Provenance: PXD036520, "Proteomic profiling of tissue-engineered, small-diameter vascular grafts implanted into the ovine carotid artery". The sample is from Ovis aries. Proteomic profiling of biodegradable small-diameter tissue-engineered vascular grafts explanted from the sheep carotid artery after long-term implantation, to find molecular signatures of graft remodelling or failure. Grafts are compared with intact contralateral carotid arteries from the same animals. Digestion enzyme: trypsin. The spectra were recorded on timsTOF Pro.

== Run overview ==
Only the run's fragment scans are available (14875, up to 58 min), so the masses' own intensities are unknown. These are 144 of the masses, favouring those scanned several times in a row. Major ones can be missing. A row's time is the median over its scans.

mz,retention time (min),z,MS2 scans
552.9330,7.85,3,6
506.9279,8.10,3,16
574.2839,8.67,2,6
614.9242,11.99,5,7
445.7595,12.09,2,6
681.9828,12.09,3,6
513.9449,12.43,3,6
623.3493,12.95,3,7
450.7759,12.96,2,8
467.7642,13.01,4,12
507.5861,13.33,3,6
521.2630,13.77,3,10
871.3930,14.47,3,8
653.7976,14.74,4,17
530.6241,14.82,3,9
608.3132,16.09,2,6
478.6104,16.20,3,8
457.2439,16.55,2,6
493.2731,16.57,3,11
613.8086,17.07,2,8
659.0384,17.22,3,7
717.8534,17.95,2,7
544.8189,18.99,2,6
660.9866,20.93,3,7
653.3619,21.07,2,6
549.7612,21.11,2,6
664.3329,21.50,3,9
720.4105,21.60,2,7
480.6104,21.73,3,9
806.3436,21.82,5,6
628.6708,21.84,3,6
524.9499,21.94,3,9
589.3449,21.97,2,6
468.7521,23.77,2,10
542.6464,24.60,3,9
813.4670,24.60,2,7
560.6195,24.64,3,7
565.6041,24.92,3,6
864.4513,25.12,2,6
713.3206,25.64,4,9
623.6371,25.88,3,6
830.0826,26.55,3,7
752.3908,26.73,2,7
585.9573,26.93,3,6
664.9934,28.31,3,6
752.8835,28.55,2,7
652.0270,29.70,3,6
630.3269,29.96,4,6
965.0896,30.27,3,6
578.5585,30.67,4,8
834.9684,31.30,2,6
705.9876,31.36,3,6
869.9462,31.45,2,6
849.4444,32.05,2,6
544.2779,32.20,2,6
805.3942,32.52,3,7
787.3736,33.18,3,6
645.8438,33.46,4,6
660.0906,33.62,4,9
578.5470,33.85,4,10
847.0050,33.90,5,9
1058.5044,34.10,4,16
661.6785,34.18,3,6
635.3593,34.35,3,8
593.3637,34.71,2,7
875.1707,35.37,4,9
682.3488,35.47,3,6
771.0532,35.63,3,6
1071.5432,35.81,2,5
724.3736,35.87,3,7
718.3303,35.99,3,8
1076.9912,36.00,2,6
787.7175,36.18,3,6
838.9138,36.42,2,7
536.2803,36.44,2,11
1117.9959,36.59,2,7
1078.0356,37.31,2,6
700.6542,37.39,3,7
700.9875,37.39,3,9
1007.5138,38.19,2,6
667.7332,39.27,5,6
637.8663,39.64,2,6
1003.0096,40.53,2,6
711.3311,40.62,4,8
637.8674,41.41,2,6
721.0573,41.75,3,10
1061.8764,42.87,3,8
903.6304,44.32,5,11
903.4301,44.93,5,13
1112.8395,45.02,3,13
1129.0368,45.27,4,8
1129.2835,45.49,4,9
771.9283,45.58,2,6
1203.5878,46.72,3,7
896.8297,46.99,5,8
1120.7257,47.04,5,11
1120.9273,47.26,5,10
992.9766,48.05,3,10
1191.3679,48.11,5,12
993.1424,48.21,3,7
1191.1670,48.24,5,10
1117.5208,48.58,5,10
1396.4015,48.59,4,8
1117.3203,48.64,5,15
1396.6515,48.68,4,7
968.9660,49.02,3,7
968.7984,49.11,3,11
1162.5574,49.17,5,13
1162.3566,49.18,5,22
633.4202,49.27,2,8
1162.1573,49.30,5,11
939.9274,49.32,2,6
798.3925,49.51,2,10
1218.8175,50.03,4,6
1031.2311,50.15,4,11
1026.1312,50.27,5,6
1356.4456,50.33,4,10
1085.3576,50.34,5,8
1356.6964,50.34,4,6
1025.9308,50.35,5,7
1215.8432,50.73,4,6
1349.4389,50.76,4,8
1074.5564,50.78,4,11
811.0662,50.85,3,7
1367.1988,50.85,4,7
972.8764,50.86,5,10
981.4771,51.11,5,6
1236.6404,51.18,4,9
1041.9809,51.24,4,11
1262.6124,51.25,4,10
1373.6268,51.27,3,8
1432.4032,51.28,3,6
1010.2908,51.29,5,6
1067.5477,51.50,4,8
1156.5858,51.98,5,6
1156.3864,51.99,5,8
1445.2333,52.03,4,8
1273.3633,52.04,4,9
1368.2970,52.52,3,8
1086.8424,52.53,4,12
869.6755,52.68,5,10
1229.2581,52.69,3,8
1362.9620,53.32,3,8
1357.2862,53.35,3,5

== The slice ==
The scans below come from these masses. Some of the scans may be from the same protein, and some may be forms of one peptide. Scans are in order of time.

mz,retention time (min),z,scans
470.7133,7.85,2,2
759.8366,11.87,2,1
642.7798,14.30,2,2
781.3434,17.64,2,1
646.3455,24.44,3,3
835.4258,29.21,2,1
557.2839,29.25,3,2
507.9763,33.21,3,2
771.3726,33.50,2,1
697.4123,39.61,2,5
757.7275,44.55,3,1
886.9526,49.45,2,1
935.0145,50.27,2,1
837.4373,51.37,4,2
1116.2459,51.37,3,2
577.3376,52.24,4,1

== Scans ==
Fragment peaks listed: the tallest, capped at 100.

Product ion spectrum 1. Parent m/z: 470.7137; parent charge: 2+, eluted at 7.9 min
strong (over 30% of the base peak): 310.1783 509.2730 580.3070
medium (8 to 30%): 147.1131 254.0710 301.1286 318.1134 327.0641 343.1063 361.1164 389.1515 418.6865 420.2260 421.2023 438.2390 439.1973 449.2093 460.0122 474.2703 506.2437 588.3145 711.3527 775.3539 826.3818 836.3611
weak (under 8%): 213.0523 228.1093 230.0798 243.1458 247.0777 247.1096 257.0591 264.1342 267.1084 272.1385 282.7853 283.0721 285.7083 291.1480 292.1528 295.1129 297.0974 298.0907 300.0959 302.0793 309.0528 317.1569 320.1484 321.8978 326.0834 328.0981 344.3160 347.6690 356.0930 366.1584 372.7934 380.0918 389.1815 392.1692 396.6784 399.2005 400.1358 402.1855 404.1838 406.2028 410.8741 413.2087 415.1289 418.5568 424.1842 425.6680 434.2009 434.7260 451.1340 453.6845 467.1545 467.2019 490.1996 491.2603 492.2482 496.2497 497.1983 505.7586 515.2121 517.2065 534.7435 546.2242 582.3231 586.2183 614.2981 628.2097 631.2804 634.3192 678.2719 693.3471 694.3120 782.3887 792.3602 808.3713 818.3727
Interpretation: NDMAAQYK, 99%
From: Myoglobin (MB, P02190)
Identified fragments:
- 147.1131: y1
- 213.0523: b2-NH3
- 230.0798: b2
- 247.0777: internal DM
- 310.1783: y2
- 318.1134: internal DMA
- 343.1063: b3-H2O
- 347.6690: y6-NH3++
- 361.1164: b3
- 389.1515: internal DMAA
- 402.1855: internal MAAQ
- 415.1289: b4-NH3
- 420.2260: y3-H2O
- 421.2023: y3-NH3
- 438.2390: y3
- 491.2603: y4-H2O
- 492.2482: y4-NH3
- 509.2730: y4
- 580.3070: y5
- 711.3527: y6
- 808.3713: y7-H2O
- 826.3818: y7

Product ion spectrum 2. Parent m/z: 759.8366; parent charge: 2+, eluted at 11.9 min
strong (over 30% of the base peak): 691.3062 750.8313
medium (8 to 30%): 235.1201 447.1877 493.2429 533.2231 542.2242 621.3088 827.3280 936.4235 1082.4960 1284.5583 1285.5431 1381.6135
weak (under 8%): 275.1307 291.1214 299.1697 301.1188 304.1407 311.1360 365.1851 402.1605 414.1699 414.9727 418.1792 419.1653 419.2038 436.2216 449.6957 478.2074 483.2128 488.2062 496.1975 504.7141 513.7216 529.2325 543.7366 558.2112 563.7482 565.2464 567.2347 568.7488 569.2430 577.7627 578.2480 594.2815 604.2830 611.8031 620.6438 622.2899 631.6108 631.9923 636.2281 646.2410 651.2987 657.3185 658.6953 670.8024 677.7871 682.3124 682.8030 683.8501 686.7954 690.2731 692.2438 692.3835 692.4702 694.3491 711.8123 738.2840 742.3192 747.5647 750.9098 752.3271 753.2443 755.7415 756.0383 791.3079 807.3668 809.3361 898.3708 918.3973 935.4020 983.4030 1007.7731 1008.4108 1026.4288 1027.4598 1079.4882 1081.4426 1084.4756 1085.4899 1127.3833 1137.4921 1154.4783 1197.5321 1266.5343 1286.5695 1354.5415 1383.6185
Interpretation: HPSDFGADAQGAMSK, 99%
From: Myoglobin (MB, P02190)
Identified fragments:
- 235.1201: b2
- 304.1407: b3-H2O
- 365.1851: y3
- 414.1699: b8++
- 419.1653: b4-H2O
- 419.2038: y4-NH3
- 436.2216: y4
- 447.1877: internal PSDF
- 449.6957: b9++
- 493.2429: y5
- 504.7141: b10-H2O++
- 513.7216: b10++
- 533.2231: b11-H2O++
- 542.2242: b11++
- 568.7488: b12-H2O++
- 569.2430: b12-NH3++
- 604.2830: y6-NH3
- 621.3088: y6
- 677.7871: b14-H2O++
- 682.3124: y14-H2O++
- 682.8030: y14-NH3++
- 686.7954: b14++
- 691.3062: y14++
- 750.8313: p-H2O++
- 807.3668: y8
- 809.3361: b8-H2O
- 827.3280: b8
- 898.3708: b9
- 918.3973: y10-NH3
- 1008.4108: b10-H2O
- 1026.4288: b10
- 1082.4960: y11
- 1154.4783: b12
- 1197.5321: y12
- 1266.5343: y13-H2O
- 1284.5583: y13
- 1285.5431: b13
- 1354.5415: b14-H2O
- 1381.6135: y14

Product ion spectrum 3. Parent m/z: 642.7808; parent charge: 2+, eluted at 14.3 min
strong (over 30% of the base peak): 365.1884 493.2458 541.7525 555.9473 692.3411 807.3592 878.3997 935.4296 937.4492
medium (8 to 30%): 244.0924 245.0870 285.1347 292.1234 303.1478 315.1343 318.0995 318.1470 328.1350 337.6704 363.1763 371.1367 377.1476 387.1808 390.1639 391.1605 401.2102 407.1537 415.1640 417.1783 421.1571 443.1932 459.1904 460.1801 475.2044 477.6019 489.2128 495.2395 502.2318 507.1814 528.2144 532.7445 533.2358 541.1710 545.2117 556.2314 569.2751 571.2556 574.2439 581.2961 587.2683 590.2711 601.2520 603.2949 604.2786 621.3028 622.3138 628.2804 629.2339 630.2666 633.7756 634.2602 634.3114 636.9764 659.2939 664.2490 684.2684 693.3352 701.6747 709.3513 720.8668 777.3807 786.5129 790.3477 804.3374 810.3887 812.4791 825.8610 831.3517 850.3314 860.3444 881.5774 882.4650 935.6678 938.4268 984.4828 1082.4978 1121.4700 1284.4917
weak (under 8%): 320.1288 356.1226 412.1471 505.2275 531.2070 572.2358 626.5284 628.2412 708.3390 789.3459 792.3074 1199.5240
Compared with scan 2, the neutral mass is about 234.11 Da lighter. Recurring here: that scan's y3, y5, y6, y8 and y11. Shifted by that mass: that scan's b9 to 664.2490 (b7 here), b10 to 792.3074 (b8 here).
Interpretation: SDFGADAQGAMSK, 99%
From: Myoglobin (MB, P02190)
Identified fragments:
- 244.0924: internal GAD
- 337.6704: y7-H2O++
- 365.1884: y3
- 391.1605: internal DFGA
- 407.1537: b4
- 460.1801: b5-H2O
- 493.2458: y5
- 532.7445: y11-H2O++
- 533.2358: y11-NH3++
- 541.7525: y11++
- 603.2949: y6-H2O
- 604.2786: y6-NH3
- 621.3028: y6
- 633.7756: p-H2O++
- 634.2602: p-NH3++
- 664.2490: b7
- 692.3411: y7
- 789.3459: y8-H2O
- 790.3477: y8-NH3
- 792.3074: b8
- 807.3592: y8
- 878.3997: y9
- 935.4296: y10
- 1082.4978: y11

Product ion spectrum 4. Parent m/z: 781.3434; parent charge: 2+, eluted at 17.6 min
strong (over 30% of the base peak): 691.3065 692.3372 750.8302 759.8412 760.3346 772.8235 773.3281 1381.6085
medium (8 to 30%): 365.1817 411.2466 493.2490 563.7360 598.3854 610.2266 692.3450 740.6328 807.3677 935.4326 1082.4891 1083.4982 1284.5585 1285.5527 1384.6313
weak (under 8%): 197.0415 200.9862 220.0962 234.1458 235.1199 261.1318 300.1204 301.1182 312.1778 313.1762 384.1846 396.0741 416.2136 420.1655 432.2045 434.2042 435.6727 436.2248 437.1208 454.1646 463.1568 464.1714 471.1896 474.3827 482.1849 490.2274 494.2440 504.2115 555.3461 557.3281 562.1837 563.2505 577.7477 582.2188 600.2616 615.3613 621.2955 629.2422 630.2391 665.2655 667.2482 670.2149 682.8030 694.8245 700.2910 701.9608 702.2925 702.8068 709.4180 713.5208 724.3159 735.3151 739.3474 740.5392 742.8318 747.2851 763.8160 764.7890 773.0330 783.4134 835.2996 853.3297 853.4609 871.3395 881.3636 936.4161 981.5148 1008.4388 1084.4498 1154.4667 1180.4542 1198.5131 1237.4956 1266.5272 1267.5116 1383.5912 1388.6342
Relative to scan 2, the neutral mass is about 43.01 Da heavier. Shared peaks include scan 2's y4, y5, y6, y8, y11, y13, y14 and y14++. Moved by the same mass, divided by the ion's charge: that scan's b8++ to 435.6727, b11++ to 563.7360.
Interpretation: [Carbamyl]-HPSDFGADAQGAMSK, 90%
From: Myoglobin (MB, P02190)
Identified fragments:
- 234.1458: y2
- 300.1204: internal PSD
- 365.1817: y3
- 435.6727: b8++
- 436.2248: y4
- 471.1896: b9++
- 493.2490: y5
- 504.2115: internal PSDFG
- 563.7360: b11++
- 621.2955: y6
- 682.8030: y14-NH3++
- 691.3065: y14++
- 692.3372: y7
- 772.8235: p-NH3++
- 773.3281: p-NH3++ isotope
- 807.3677: y8
- 935.4326: y10
- 1082.4891: y11
- 1083.4982: y11 isotope
- 1180.4542: b12-NH3
- 1266.5272: y13-H2O
- 1267.5116: y13-NH3
- 1284.5585: y13
- 1381.6085: y14

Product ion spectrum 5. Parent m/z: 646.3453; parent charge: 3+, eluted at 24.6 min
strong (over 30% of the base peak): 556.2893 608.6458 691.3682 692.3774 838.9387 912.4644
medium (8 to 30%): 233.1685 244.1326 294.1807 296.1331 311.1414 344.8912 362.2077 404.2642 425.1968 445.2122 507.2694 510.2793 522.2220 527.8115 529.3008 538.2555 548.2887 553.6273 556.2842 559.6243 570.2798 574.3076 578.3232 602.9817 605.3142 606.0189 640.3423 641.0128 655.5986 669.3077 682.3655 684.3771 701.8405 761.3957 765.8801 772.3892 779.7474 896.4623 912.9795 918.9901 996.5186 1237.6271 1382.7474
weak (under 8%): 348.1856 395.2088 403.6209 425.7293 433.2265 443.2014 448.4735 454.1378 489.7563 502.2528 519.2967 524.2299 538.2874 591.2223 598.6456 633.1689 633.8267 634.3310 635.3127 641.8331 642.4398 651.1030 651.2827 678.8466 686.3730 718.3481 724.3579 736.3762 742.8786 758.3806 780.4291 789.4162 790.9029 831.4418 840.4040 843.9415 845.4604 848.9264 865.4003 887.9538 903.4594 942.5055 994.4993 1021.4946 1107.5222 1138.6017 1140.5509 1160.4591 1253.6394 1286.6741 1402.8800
Interpretation: LFTGHPETLEKFDKFK, 99%
From: Myoglobin (MB, P02190)
Identified fragments:
- 233.1685: a2
- 294.1807: y2
- 296.1331: internal TGH
- 362.2077: b3
- 404.2642: y3-H2O
- 443.2014: internal FTGH
- 489.7563: b9-H2O++
- 519.2967: y4-H2O
- 538.2874: b5-H2O
- 556.2893: b5
- 559.6243: y14+++
- 570.2798: internal PETLE
- 578.3232: y9++
- 608.6458: y15+++
- 634.3310: y10-NH3++
- 640.3423: p-H2O+++
- 682.3655: y11-H2O++
- 684.3771: y5
- 691.3682: y11++
- 758.3806: b13++
- 838.9387: y14++
- 903.4594: y15-H2O++
- 912.4644: y15++
- 996.5186: b9
- 1138.6017: y9-NH3
- 1253.6394: b11

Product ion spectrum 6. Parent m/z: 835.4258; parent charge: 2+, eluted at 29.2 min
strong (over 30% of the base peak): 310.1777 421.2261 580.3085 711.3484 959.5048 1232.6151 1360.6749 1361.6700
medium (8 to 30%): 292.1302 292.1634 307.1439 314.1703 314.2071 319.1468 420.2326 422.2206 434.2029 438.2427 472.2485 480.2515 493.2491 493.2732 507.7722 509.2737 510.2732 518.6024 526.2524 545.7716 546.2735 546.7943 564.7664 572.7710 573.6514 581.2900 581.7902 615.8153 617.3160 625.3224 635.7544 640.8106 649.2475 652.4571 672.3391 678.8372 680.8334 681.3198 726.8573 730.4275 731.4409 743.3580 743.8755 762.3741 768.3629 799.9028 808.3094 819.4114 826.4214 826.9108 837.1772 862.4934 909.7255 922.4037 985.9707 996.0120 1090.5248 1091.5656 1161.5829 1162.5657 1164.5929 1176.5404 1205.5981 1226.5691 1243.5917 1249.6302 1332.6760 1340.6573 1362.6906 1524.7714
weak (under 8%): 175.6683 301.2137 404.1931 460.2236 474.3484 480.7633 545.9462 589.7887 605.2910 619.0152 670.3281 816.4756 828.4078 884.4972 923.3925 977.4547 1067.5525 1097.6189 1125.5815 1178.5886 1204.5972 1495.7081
Against scan 1, this peptide measures about 729.42 Da heavier. Recurring here: scan 1's y2, y3, y4, y5 and y6. Shifted by that mass: scan 1's b2 to 959.5048 (b8 here), b3 to 1090.5248 (b9 here).
Interpretation: ALELFRNDMAAQYK, 99%
From: Myoglobin (MB, P02190)
Identified fragments:
- 292.1302: internal QY
- 292.1634: y2-H2O
- 310.1777: y2
- 314.1703: b3
- 434.2029: internal AAQY
- 438.2427: y3
- 480.2515: b8++
- 509.2737: y4
- 545.7716: b9++
- 546.2735: b9++ isotope
- 572.7710: b10-NH3++
- 580.3085: y5
- 581.2900: b10++
- 581.7902: b10++ isotope
- 670.3281: y11-NH3++
- 678.8372: y11++
- 680.8334: b12++
- 711.3484: y6
- 730.4275: b6
- 743.3580: y12++
- 762.3741: b13++
- 799.9028: y13++
- 826.4214: p-H2O++
- 826.9108: p-NH3++
- 922.4037: y8-H2O
- 923.3925: y8-NH3
- 959.5048: b8
- 1090.5248: b9
- 1161.5829: b10
- 1226.5691: y10-NH3
- 1232.6151: b11
- 1243.5917: y10
- 1332.6760: a12
- 1360.6749: b12
- 1361.6700: b12 isotope

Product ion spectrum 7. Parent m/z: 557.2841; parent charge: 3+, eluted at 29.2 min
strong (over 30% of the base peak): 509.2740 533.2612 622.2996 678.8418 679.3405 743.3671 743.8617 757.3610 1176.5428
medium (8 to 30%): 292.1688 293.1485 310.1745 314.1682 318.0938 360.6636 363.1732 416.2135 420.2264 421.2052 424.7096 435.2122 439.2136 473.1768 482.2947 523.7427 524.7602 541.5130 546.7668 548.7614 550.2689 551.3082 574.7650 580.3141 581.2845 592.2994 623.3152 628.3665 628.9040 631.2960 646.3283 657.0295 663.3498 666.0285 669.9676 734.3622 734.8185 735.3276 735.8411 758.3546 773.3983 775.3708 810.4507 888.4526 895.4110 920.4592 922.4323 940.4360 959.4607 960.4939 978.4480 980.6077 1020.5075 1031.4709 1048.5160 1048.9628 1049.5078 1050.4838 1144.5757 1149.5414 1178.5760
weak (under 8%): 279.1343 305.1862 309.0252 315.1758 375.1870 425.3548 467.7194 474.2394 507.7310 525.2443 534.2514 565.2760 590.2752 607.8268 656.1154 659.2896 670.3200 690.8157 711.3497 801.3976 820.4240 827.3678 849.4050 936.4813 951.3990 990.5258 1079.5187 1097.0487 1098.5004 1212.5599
Same neutral mass as scan 6, at another charge and at about the same time. Shared peaks include that scan's b3, b10++, y2, y4, y5, y6, y11++ and y12++.
Interpretation: ALELFRNDMAAQYK, 99%
From: Myoglobin (MB, P02190)
Identified fragments:
- 292.1688: y2-H2O
- 293.1485: y2-NH3
- 310.1745: y2
- 314.1682: b3
- 420.2264: y3-H2O
- 421.2052: y3-NH3
- 509.2740: y4
- 548.7614: y9++
- 580.3141: y5
- 581.2845: b10++
- 622.2996: y10++
- 670.3200: y11-NH3++
- 678.8418: y11++
- 679.3405: y11++ isotope
- 711.3497: y6
- 734.3622: y12-H2O++
- 743.3671: y12++
- 940.4360: y8

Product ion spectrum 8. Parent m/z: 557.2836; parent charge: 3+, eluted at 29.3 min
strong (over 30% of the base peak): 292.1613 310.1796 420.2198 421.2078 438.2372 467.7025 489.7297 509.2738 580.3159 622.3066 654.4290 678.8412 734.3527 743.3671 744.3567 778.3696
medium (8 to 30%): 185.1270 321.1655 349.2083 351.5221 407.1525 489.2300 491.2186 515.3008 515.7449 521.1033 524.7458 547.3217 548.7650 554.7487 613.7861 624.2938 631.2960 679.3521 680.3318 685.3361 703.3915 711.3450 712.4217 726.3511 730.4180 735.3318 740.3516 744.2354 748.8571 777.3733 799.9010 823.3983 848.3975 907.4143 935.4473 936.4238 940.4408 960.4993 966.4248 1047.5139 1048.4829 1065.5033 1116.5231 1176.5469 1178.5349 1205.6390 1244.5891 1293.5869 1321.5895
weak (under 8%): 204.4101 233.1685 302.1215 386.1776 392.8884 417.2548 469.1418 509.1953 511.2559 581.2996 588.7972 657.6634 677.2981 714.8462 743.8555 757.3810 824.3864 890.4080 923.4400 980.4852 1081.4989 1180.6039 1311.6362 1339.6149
The same precursor as scan 7 and at about the same time. The peaks in common include that scan's y2, y4, y5, y6, y9++, y10++, y11++ and y12++.
Interpretation: ALELFRNDMAAQYK, 99%
From: Myoglobin (MB, P02190)
Identified fragments:
- 185.1270: b2
- 310.1796: y2
- 386.1776: internal RND
- 421.2078: y3-NH3
- 438.2372: y3
- 509.2738: y4
- 548.7650: y9++
- 580.3159: y5
- 581.2996: b10++
- 613.7861: y10-NH3++
- 622.3066: y10++
- 678.8412: y11++
- 711.3450: y6
- 712.4217: b6-H2O
- 730.4180: b6
- 734.3527: y12-H2O++
- 743.3671: y12++
- 799.9010: y13++

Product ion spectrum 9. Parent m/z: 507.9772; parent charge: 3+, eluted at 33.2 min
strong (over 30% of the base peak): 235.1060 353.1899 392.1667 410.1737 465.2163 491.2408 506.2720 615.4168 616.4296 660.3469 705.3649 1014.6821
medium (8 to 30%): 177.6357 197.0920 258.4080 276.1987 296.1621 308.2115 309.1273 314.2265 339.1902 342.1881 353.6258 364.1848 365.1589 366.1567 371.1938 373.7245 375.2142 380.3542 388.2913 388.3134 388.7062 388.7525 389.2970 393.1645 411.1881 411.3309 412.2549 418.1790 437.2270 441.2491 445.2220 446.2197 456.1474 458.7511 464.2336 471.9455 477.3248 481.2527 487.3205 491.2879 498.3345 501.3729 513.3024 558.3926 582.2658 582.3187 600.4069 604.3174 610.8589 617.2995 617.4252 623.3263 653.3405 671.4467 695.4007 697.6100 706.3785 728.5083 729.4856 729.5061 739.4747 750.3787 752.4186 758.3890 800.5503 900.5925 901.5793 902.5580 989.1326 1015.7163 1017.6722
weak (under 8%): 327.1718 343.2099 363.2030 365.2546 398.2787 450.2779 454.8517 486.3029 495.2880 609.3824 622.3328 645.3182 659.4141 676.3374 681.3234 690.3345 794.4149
Interpretation: HGNTVLTALGGILKK, 99%
From: Myoglobin (MB, P02190)
Identified fragments:
- 308.2115: y6++
- 309.1273: b3
- 353.1899: b7-H2O++
- 388.2913: y3
- 388.7062: b8-H2O++
- 392.1667: b4-H2O
- 410.1737: b4
- 491.2408: b5-H2O
- 498.3345: y10-H2O++
- 501.3729: y4
- 558.3926: y5
- 604.3174: b6-H2O
- 615.4168: y6
- 622.3328: b6
- 705.3649: b7-H2O
- 728.5083: y7
- 794.4149: b8
- 900.5925: y9

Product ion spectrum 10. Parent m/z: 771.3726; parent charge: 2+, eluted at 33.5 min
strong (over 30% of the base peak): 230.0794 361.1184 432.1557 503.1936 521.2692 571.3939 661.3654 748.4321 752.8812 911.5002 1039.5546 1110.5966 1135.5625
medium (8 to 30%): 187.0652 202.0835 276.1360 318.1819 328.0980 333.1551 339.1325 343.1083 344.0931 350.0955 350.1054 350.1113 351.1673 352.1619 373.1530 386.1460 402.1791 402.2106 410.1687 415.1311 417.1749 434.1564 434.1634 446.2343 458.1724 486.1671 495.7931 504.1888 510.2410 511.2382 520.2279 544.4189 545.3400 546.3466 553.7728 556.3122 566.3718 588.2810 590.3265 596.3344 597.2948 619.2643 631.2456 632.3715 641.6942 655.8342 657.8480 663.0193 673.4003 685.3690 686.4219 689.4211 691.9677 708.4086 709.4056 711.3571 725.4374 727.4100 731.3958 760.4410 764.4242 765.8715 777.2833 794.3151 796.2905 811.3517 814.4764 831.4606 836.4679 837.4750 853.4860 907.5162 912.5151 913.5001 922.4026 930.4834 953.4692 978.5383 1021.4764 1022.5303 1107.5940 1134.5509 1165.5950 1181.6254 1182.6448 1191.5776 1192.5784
Relative to scan 1, the neutral mass is about 601.32 Da heavier. Recurring here: that scan's b2 and b3. Moved by the same mass: that scan's y1 to 748.4321 (y7 here), y2 to 911.5002 (y8 here), y3 to 1039.5546 (y9 here), y4 to 1110.5966 (y10 here), y5 to 1181.6254 (y11 here).
Interpretation: NDMAAQYKVLGFQG, 99%
From: Myoglobin (MB, P02190)
Identified fragments:
- 202.0835: a2
- 230.0794: b2
- 276.1360: internal FQ
- 318.1819: internal LGF
- 333.1551: y3-H2O
- 343.1083: b3-H2O
- 344.0931: b3-NH3
- 351.1673: y3
- 361.1184: b3
- 402.1791: internal MAAQ
- 415.1311: b4-NH3
- 432.1557: b4
- 486.1671: b5-NH3
- 503.1936: b5
- 511.2382: b9++
- 521.2692: y5
- 631.2456: b6
- 731.3958: y7-NH3
- 748.4321: y7
- 777.2833: b7-NH3
- 794.3151: b7
- 911.5002: y8
- 922.4026: b8
- 1021.4764: b9
- 1022.5303: y9-NH3
- 1039.5546: y9
- 1110.5966: y10
- 1134.5509: b10
- 1181.6254: y11
- 1191.5776: b11

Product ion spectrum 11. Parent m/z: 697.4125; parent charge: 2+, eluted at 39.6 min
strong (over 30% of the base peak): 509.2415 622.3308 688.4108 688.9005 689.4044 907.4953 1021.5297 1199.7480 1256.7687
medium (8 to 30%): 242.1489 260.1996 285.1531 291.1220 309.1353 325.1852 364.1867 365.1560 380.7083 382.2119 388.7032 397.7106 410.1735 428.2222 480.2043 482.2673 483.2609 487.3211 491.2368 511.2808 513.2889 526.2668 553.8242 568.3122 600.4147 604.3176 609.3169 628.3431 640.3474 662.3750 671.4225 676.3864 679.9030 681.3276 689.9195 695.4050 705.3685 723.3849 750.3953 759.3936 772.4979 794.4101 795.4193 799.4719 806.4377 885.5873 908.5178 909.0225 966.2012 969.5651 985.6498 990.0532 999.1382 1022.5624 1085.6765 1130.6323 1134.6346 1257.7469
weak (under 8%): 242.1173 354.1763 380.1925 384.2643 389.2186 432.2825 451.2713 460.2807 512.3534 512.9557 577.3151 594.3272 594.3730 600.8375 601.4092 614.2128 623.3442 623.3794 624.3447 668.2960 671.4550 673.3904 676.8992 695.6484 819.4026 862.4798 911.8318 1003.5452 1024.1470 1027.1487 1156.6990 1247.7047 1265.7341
Against scan 9, the neutral mass is about 128.10 Da lighter. Shared peaks include that scan's b3, b4, b6 and b8. Shifted by that mass: that scan's y3 to 260.1996 (y2 here), y6 to 487.3211 (y5 here), y7 to 600.4147 (y6 here), y9 to 772.4979 (y8 here).
Interpretation: HGNTVLTALGGILK, 99%
From: Myoglobin (MB, P02190)
Identified fragments:
- 260.1996: y2
- 291.1220: b3-H2O
- 309.1353: b3
- 388.7032: b8-H2O++
- 397.7106: b8++
- 410.1735: b4
- 487.3211: y5
- 491.2368: b5-H2O
- 509.2415: b5
- 511.2808: b11++
- 600.4147: y6
- 604.3176: b6-H2O
- 622.3308: b6
- 671.4550: y7
- 688.4108: p-H2O++
- 688.9005: p-NH3++
- 705.3685: b7-H2O
- 723.3849: b7
- 772.4979: y8
- 794.4101: b8
- 885.5873: y9
- 907.4953: b9
- 1003.5452: b11-H2O
- 1021.5297: b11
- 1085.6765: y11
- 1134.6346: b12
- 1199.7480: y12
- 1247.7047: b13
- 1256.7687: y13

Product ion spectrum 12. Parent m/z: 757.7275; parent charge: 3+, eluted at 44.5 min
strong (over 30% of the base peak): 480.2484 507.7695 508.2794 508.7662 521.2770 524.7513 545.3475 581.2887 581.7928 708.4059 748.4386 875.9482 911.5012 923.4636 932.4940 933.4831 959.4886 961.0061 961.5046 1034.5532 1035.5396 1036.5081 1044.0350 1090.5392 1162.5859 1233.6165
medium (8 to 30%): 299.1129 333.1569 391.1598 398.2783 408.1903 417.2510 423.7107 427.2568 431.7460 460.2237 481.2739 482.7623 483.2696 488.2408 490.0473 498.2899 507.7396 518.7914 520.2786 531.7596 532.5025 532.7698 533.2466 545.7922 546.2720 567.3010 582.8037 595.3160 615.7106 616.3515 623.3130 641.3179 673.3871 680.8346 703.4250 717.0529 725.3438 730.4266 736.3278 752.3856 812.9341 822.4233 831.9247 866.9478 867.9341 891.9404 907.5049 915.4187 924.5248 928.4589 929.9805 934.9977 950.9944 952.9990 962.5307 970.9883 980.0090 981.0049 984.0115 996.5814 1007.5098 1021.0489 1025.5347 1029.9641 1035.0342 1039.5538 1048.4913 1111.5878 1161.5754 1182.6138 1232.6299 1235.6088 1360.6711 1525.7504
Relative to scan 6, this peptide measures about 601.32 Da heavier. Shared peaks include scan 6's b8, b8++, b9, b10, b10++, b11, b12 and b12++. Shifted by that mass, divided by the ion's charge: that scan's y2 to 911.5012 (y8 here), y3 to 1039.5538 (y9 here), y12++ to 1044.0350 (y18++ here).
Interpretation: ALELFRNDMAAQYKVLGFQG, 99%
From: Myoglobin (MB, P02190)
Identified fragments:
- 333.1569: y3-H2O
- 391.1598: y4-NH3
- 398.2783: internal KVLG
- 408.1903: y4
- 417.2510: internal VLGF
- 427.2568: b4
- 480.2484: b8++
- 520.2786: y9++
- 521.2770: y5
- 533.2466: internal FRND
- 581.2887: b10++
- 581.7928: b10++ isotope
- 582.8037: y11-NH3++
- 680.8346: b12++
- 730.4266: b6
- 748.4386: y7
- 866.9478: b15-H2O++
- 875.9482: b15++
- 911.5012: y8
- 932.4940: b16++
- 959.4886: b8
- 961.0061: b17++
- 961.5046: b17++ isotope
- 970.9883: y17-NH3++
- 1025.5347: b18-H2O++
- 1034.5532: b18++
- 1035.0342: y18-H2O++
- 1035.5396: y18-H2O++ isotope
- 1039.5538: y9
- 1044.0350: y18++
- 1090.5392: b9
- 1161.5754: b10
- 1232.6299: b11
- 1360.6711: b12

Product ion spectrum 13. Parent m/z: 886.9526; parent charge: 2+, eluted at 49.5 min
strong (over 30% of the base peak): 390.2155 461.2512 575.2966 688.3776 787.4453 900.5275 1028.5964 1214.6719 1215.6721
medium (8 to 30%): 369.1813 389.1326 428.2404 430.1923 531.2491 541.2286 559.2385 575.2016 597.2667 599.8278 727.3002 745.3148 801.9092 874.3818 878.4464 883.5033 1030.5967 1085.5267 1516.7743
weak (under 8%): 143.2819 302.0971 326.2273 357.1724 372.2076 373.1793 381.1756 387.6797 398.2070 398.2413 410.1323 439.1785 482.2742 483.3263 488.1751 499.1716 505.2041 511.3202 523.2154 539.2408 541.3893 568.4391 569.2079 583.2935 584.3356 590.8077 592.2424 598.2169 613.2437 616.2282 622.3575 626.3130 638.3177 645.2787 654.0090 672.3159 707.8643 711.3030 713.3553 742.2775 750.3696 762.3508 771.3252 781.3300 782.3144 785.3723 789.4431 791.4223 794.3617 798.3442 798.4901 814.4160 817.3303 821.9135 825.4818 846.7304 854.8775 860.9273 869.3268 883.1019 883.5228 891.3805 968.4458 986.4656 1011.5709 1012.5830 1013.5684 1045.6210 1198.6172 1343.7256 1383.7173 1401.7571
Interpretation: GLSDGEWQLVLNAWGK, 99%
From: Myoglobin (MB, P02190)
Identified fragments:
- 302.0971: internal DGE
- 372.2076: y3-H2O
- 389.1326: internal SDGE
- 390.2155: y3
- 398.2413: internal VLNA
- 430.1923: b5
- 461.2512: y4
- 541.2286: b6-H2O
- 559.2385: b6
- 575.2966: y5
- 688.3776: y6
- 727.3002: b7-H2O
- 745.3148: b7
- 787.4453: y7
- 801.9092: y14++
- 878.4464: p-NH3++
- 883.5033: y8-NH3
- 900.5275: y8
- 968.4458: b9-H2O
- 986.4656: b9
- 1011.5709: y9-NH3
- 1012.5830: y9-NH3 isotope
- 1028.5964: y9
- 1085.5267: b10
- 1198.6172: b11
- 1214.6719: y10
- 1215.6721: y10 isotope
- 1343.7256: y11
- 1383.7173: b13

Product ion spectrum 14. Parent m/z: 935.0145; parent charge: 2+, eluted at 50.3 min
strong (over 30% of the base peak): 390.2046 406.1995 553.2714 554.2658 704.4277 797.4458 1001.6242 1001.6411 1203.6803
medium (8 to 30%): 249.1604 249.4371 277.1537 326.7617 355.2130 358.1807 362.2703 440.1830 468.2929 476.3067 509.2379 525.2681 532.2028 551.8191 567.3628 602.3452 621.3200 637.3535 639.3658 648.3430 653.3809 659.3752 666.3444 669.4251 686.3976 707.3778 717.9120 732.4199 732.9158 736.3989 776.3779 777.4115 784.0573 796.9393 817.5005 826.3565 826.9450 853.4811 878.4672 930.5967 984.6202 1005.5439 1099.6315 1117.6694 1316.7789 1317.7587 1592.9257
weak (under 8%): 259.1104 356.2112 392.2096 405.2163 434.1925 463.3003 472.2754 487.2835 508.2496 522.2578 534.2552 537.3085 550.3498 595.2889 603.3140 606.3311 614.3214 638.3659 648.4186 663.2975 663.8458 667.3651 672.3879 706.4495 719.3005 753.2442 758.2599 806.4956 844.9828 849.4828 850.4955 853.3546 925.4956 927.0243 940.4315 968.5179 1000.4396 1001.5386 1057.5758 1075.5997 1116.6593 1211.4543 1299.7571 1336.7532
Interpretation: YLEFISDAIIHVLHAK, 99%
From: Myoglobin (MB, P02190)
Identified fragments:
- 249.1604: a2
- 277.1537: b2
- 355.2130: y3
- 390.2046: internal LEF
- 406.1995: b3
- 463.3003: internal IIHV
- 468.2929: y4
- 525.2681: a4
- 553.2714: b4
- 567.3628: y5
- 602.3452: y11++
- 648.3430: b5-H2O
- 666.3444: b5
- 704.4277: y6
- 732.4199: y13++
- 732.9158: y13++ isotope
- 796.9393: y14++
- 797.4458: y14++ isotope
- 817.5005: y7
- 844.9828: y15-NH3++
- 853.4811: y15++
- 930.5967: y8
- 1001.6242: y9
- 1099.6315: y10-NH3
- 1116.6593: y10
- 1203.6803: y11
- 1299.7571: y12-NH3
- 1316.7789: y12

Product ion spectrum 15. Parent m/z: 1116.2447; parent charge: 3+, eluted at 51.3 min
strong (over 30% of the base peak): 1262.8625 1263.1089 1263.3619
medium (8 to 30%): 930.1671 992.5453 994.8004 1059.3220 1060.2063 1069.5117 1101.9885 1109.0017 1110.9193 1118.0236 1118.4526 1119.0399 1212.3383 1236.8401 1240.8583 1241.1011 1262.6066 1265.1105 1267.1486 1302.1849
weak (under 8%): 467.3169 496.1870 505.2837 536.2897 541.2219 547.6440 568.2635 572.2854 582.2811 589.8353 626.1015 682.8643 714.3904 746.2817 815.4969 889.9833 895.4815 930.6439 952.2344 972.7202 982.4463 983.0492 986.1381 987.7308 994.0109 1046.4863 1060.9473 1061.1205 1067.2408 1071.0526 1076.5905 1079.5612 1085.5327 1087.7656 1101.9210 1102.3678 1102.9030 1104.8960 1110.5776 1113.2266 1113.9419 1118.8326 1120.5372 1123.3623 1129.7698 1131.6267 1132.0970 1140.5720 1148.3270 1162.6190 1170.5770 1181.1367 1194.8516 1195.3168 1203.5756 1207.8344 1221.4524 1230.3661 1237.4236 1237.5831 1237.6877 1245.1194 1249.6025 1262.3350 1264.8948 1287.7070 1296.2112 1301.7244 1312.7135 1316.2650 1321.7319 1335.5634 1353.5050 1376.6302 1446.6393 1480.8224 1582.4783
Interpretation: GLSDGEWQLVLNAWGKVEADVAGHGQEVLIR, 60% or anything else, 40%
From: Myoglobin (MB, P02190), if the peptide is right
Identified fragments:
- 541.2219: b6-H2O
- 589.8353: y11++
- 682.8643: y13++
- 1085.5327: b10
- 1110.5776: p-NH3+++
- 1110.9193: p-NH3+++ isotope
- 1131.6267: y21++
- 1181.1367: y22++
- 1237.6877: y23++
- 1267.1486: b24++
- 1301.7244: y24++

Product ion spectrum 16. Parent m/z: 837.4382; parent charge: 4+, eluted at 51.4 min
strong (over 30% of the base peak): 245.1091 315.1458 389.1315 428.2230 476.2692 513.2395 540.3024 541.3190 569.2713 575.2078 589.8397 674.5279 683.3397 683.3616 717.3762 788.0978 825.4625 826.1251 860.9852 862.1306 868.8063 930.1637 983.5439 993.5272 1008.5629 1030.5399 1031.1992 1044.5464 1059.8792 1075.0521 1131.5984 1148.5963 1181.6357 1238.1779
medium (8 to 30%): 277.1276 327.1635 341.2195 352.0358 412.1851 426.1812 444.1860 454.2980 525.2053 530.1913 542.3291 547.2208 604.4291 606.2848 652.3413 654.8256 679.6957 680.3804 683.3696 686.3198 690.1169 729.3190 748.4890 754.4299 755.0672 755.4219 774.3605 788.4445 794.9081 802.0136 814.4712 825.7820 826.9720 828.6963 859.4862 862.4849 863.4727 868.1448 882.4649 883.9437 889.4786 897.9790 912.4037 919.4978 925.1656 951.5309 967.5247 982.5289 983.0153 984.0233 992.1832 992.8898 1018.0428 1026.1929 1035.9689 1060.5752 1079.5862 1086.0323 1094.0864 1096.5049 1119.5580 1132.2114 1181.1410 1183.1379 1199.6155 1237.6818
Interpretation: GLSDGEWQLVLNAWGKVEADVAGHGQEVLIR, 99%
From: Myoglobin (MB, P02190)
Identified fragments:
- 315.1458: internal AWG
- 341.2195: internal QLV
- 389.1315: internal SDGE
- 412.1851: b5-H2O
- 426.1812: internal EWQ-H2O
- 444.1860: internal EWQ
- 476.2692: y8++
- 540.3024: y10++
- 589.8397: y11++
- 794.9081: y29++++
- 814.4712: y7
- 825.4625: y23+++
- 860.9852: y16++
- 868.1448: y24+++
- 889.4786: y17++
- 930.1637: y25+++
- 951.5309: y8
- 982.5289: y18++
- 983.0153: b18-H2O++
- 992.1832: y27+++
- 1008.5629: y9
- 1018.0428: y19++
- 1030.5399: y28+++
- 1075.0521: y20++
- 1079.5862: y10
- 1131.5984: y21++
- 1181.1410: y22++
- 1181.6357: y22++ isotope
- 1237.6818: y23++
- 1238.1779: y23++ isotope

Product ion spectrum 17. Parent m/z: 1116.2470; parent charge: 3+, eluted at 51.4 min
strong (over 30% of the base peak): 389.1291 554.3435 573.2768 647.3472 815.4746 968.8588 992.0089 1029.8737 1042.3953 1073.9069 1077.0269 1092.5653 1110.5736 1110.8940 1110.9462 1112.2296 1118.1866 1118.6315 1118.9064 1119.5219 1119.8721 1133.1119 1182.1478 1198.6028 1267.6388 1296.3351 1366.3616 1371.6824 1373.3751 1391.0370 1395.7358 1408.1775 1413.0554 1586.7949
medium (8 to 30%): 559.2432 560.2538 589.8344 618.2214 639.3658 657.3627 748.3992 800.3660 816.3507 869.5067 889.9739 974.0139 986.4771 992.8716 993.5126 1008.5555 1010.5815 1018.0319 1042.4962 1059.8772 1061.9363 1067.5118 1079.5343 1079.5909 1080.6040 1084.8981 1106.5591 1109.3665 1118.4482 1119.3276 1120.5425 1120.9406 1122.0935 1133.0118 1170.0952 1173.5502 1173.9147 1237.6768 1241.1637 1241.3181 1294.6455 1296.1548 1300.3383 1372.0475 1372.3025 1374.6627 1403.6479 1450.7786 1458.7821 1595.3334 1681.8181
The same neutral mass as scan 16, in a different charge state and at about the same time. Recurring here: that scan's y9, y10, y11++, y19++ and y23++.
Interpretation: GLSDGEWQLVLNAWGKVEADVAGHGQEVLIR, 90%
From: Myoglobin (MB, P02190)
Identified fragments:
- 559.2432: b6
- 589.8344: y11++
- 647.3472: y12++
- 974.0139: y18-NH3++
- 986.4771: b9
- 992.0089: b18++
- 1008.5555: y9
- 1018.0319: y19++
- 1067.5118: b10-H2O
- 1079.5909: y10
- 1110.5736: p-NH3+++
- 1170.0952: b22++
- 1198.6028: b11
- 1237.6768: y23++
- 1294.6455: b12-H2O
- 1450.7786: y26-NH3++
- 1586.7949: b30++

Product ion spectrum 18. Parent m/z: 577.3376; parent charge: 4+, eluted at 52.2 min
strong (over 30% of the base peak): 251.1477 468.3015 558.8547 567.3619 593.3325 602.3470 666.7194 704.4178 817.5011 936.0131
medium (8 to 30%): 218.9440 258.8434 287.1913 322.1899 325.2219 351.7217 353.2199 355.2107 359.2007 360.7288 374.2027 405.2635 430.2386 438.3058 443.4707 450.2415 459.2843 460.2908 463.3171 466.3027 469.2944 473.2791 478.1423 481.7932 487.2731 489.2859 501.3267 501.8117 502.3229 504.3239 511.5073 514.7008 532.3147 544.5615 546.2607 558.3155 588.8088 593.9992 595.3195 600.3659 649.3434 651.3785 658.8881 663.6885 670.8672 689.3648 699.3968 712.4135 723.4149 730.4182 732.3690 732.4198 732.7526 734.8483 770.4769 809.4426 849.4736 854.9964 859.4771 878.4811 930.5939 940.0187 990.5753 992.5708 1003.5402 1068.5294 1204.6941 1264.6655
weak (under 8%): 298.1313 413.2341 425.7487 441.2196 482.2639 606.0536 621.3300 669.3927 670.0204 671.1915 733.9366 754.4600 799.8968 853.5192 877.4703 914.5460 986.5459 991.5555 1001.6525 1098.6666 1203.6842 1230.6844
Compared with scan 14, this peptide measures about 437.31 Da heavier. Shared peaks include that scan's y4, y5, y6, y7, y8, y11, y11++ and y13++. Shifted by that mass: scan 14's b4 to 990.5753 (b8 here).
Interpretation: IPVKYLEFISDAIIHVLHAK, 98%
From: Myoglobin (MB, P02190)
Identified fragments:
- 322.1899: internal LHA
- 325.2219: internal PVK
- 355.2107: y3
- 438.3058: b4
- 468.3015: y4
- 487.2731: b8-NH3++
- 567.3619: y5
- 593.3325: y11-H2O++
- 602.3470: y11++
- 651.3785: b17+++
- 658.8881: y12++
- 699.3968: y18+++
- 704.4178: y6
- 723.4149: y13-H2O++
- 730.4182: internal PVKYLE
- 732.4198: y13++
- 817.5011: y7
- 930.5939: y8
- 990.5753: b8
- 1203.6842: y11

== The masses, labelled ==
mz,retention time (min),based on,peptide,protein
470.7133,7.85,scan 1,NDMAAQYK,MB
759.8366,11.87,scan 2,HPSDFGADAQGAMSK,MB
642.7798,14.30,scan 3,SDFGADAQGAMSK,MB
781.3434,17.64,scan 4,[Carbamyl]-HPSDFGADAQGAMSK,MB
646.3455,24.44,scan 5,LFTGHPETLEKFDKFK,MB
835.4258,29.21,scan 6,ALELFRNDMAAQYK,MB
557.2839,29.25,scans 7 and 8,ALELFRNDMAAQYK,MB
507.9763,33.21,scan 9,HGNTVLTALGGILKK,MB
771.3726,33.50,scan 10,NDMAAQYKVLGFQG,MB
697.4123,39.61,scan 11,HGNTVLTALGGILK,MB
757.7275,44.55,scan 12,ALELFRNDMAAQYKVLGFQG,MB
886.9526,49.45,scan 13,GLSDGEWQLVLNAWGK,MB
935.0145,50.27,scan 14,YLEFISDAIIHVLHAK,MB
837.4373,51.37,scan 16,GLSDGEWQLVLNAWGKVEADVAGHGQEVLIR,MB
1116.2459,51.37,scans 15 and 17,GLSDGEWQLVLNAWGKVEADVAGHGQEVLIR,MB
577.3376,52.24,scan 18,IPVKYLEFISDAIIHVLHAK,MB

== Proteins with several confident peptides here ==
- Scans 1, 2, 3, 4, 5, 6, 7, 8, 9, 10, 11, 12, 13, 14, 16, 17 and 18: 13 peptides of Myoglobin (MB, P02190). These scans cover residues 2-48, 65-79 and 100-154 of its 154 residues. Scan 15 may belong here too.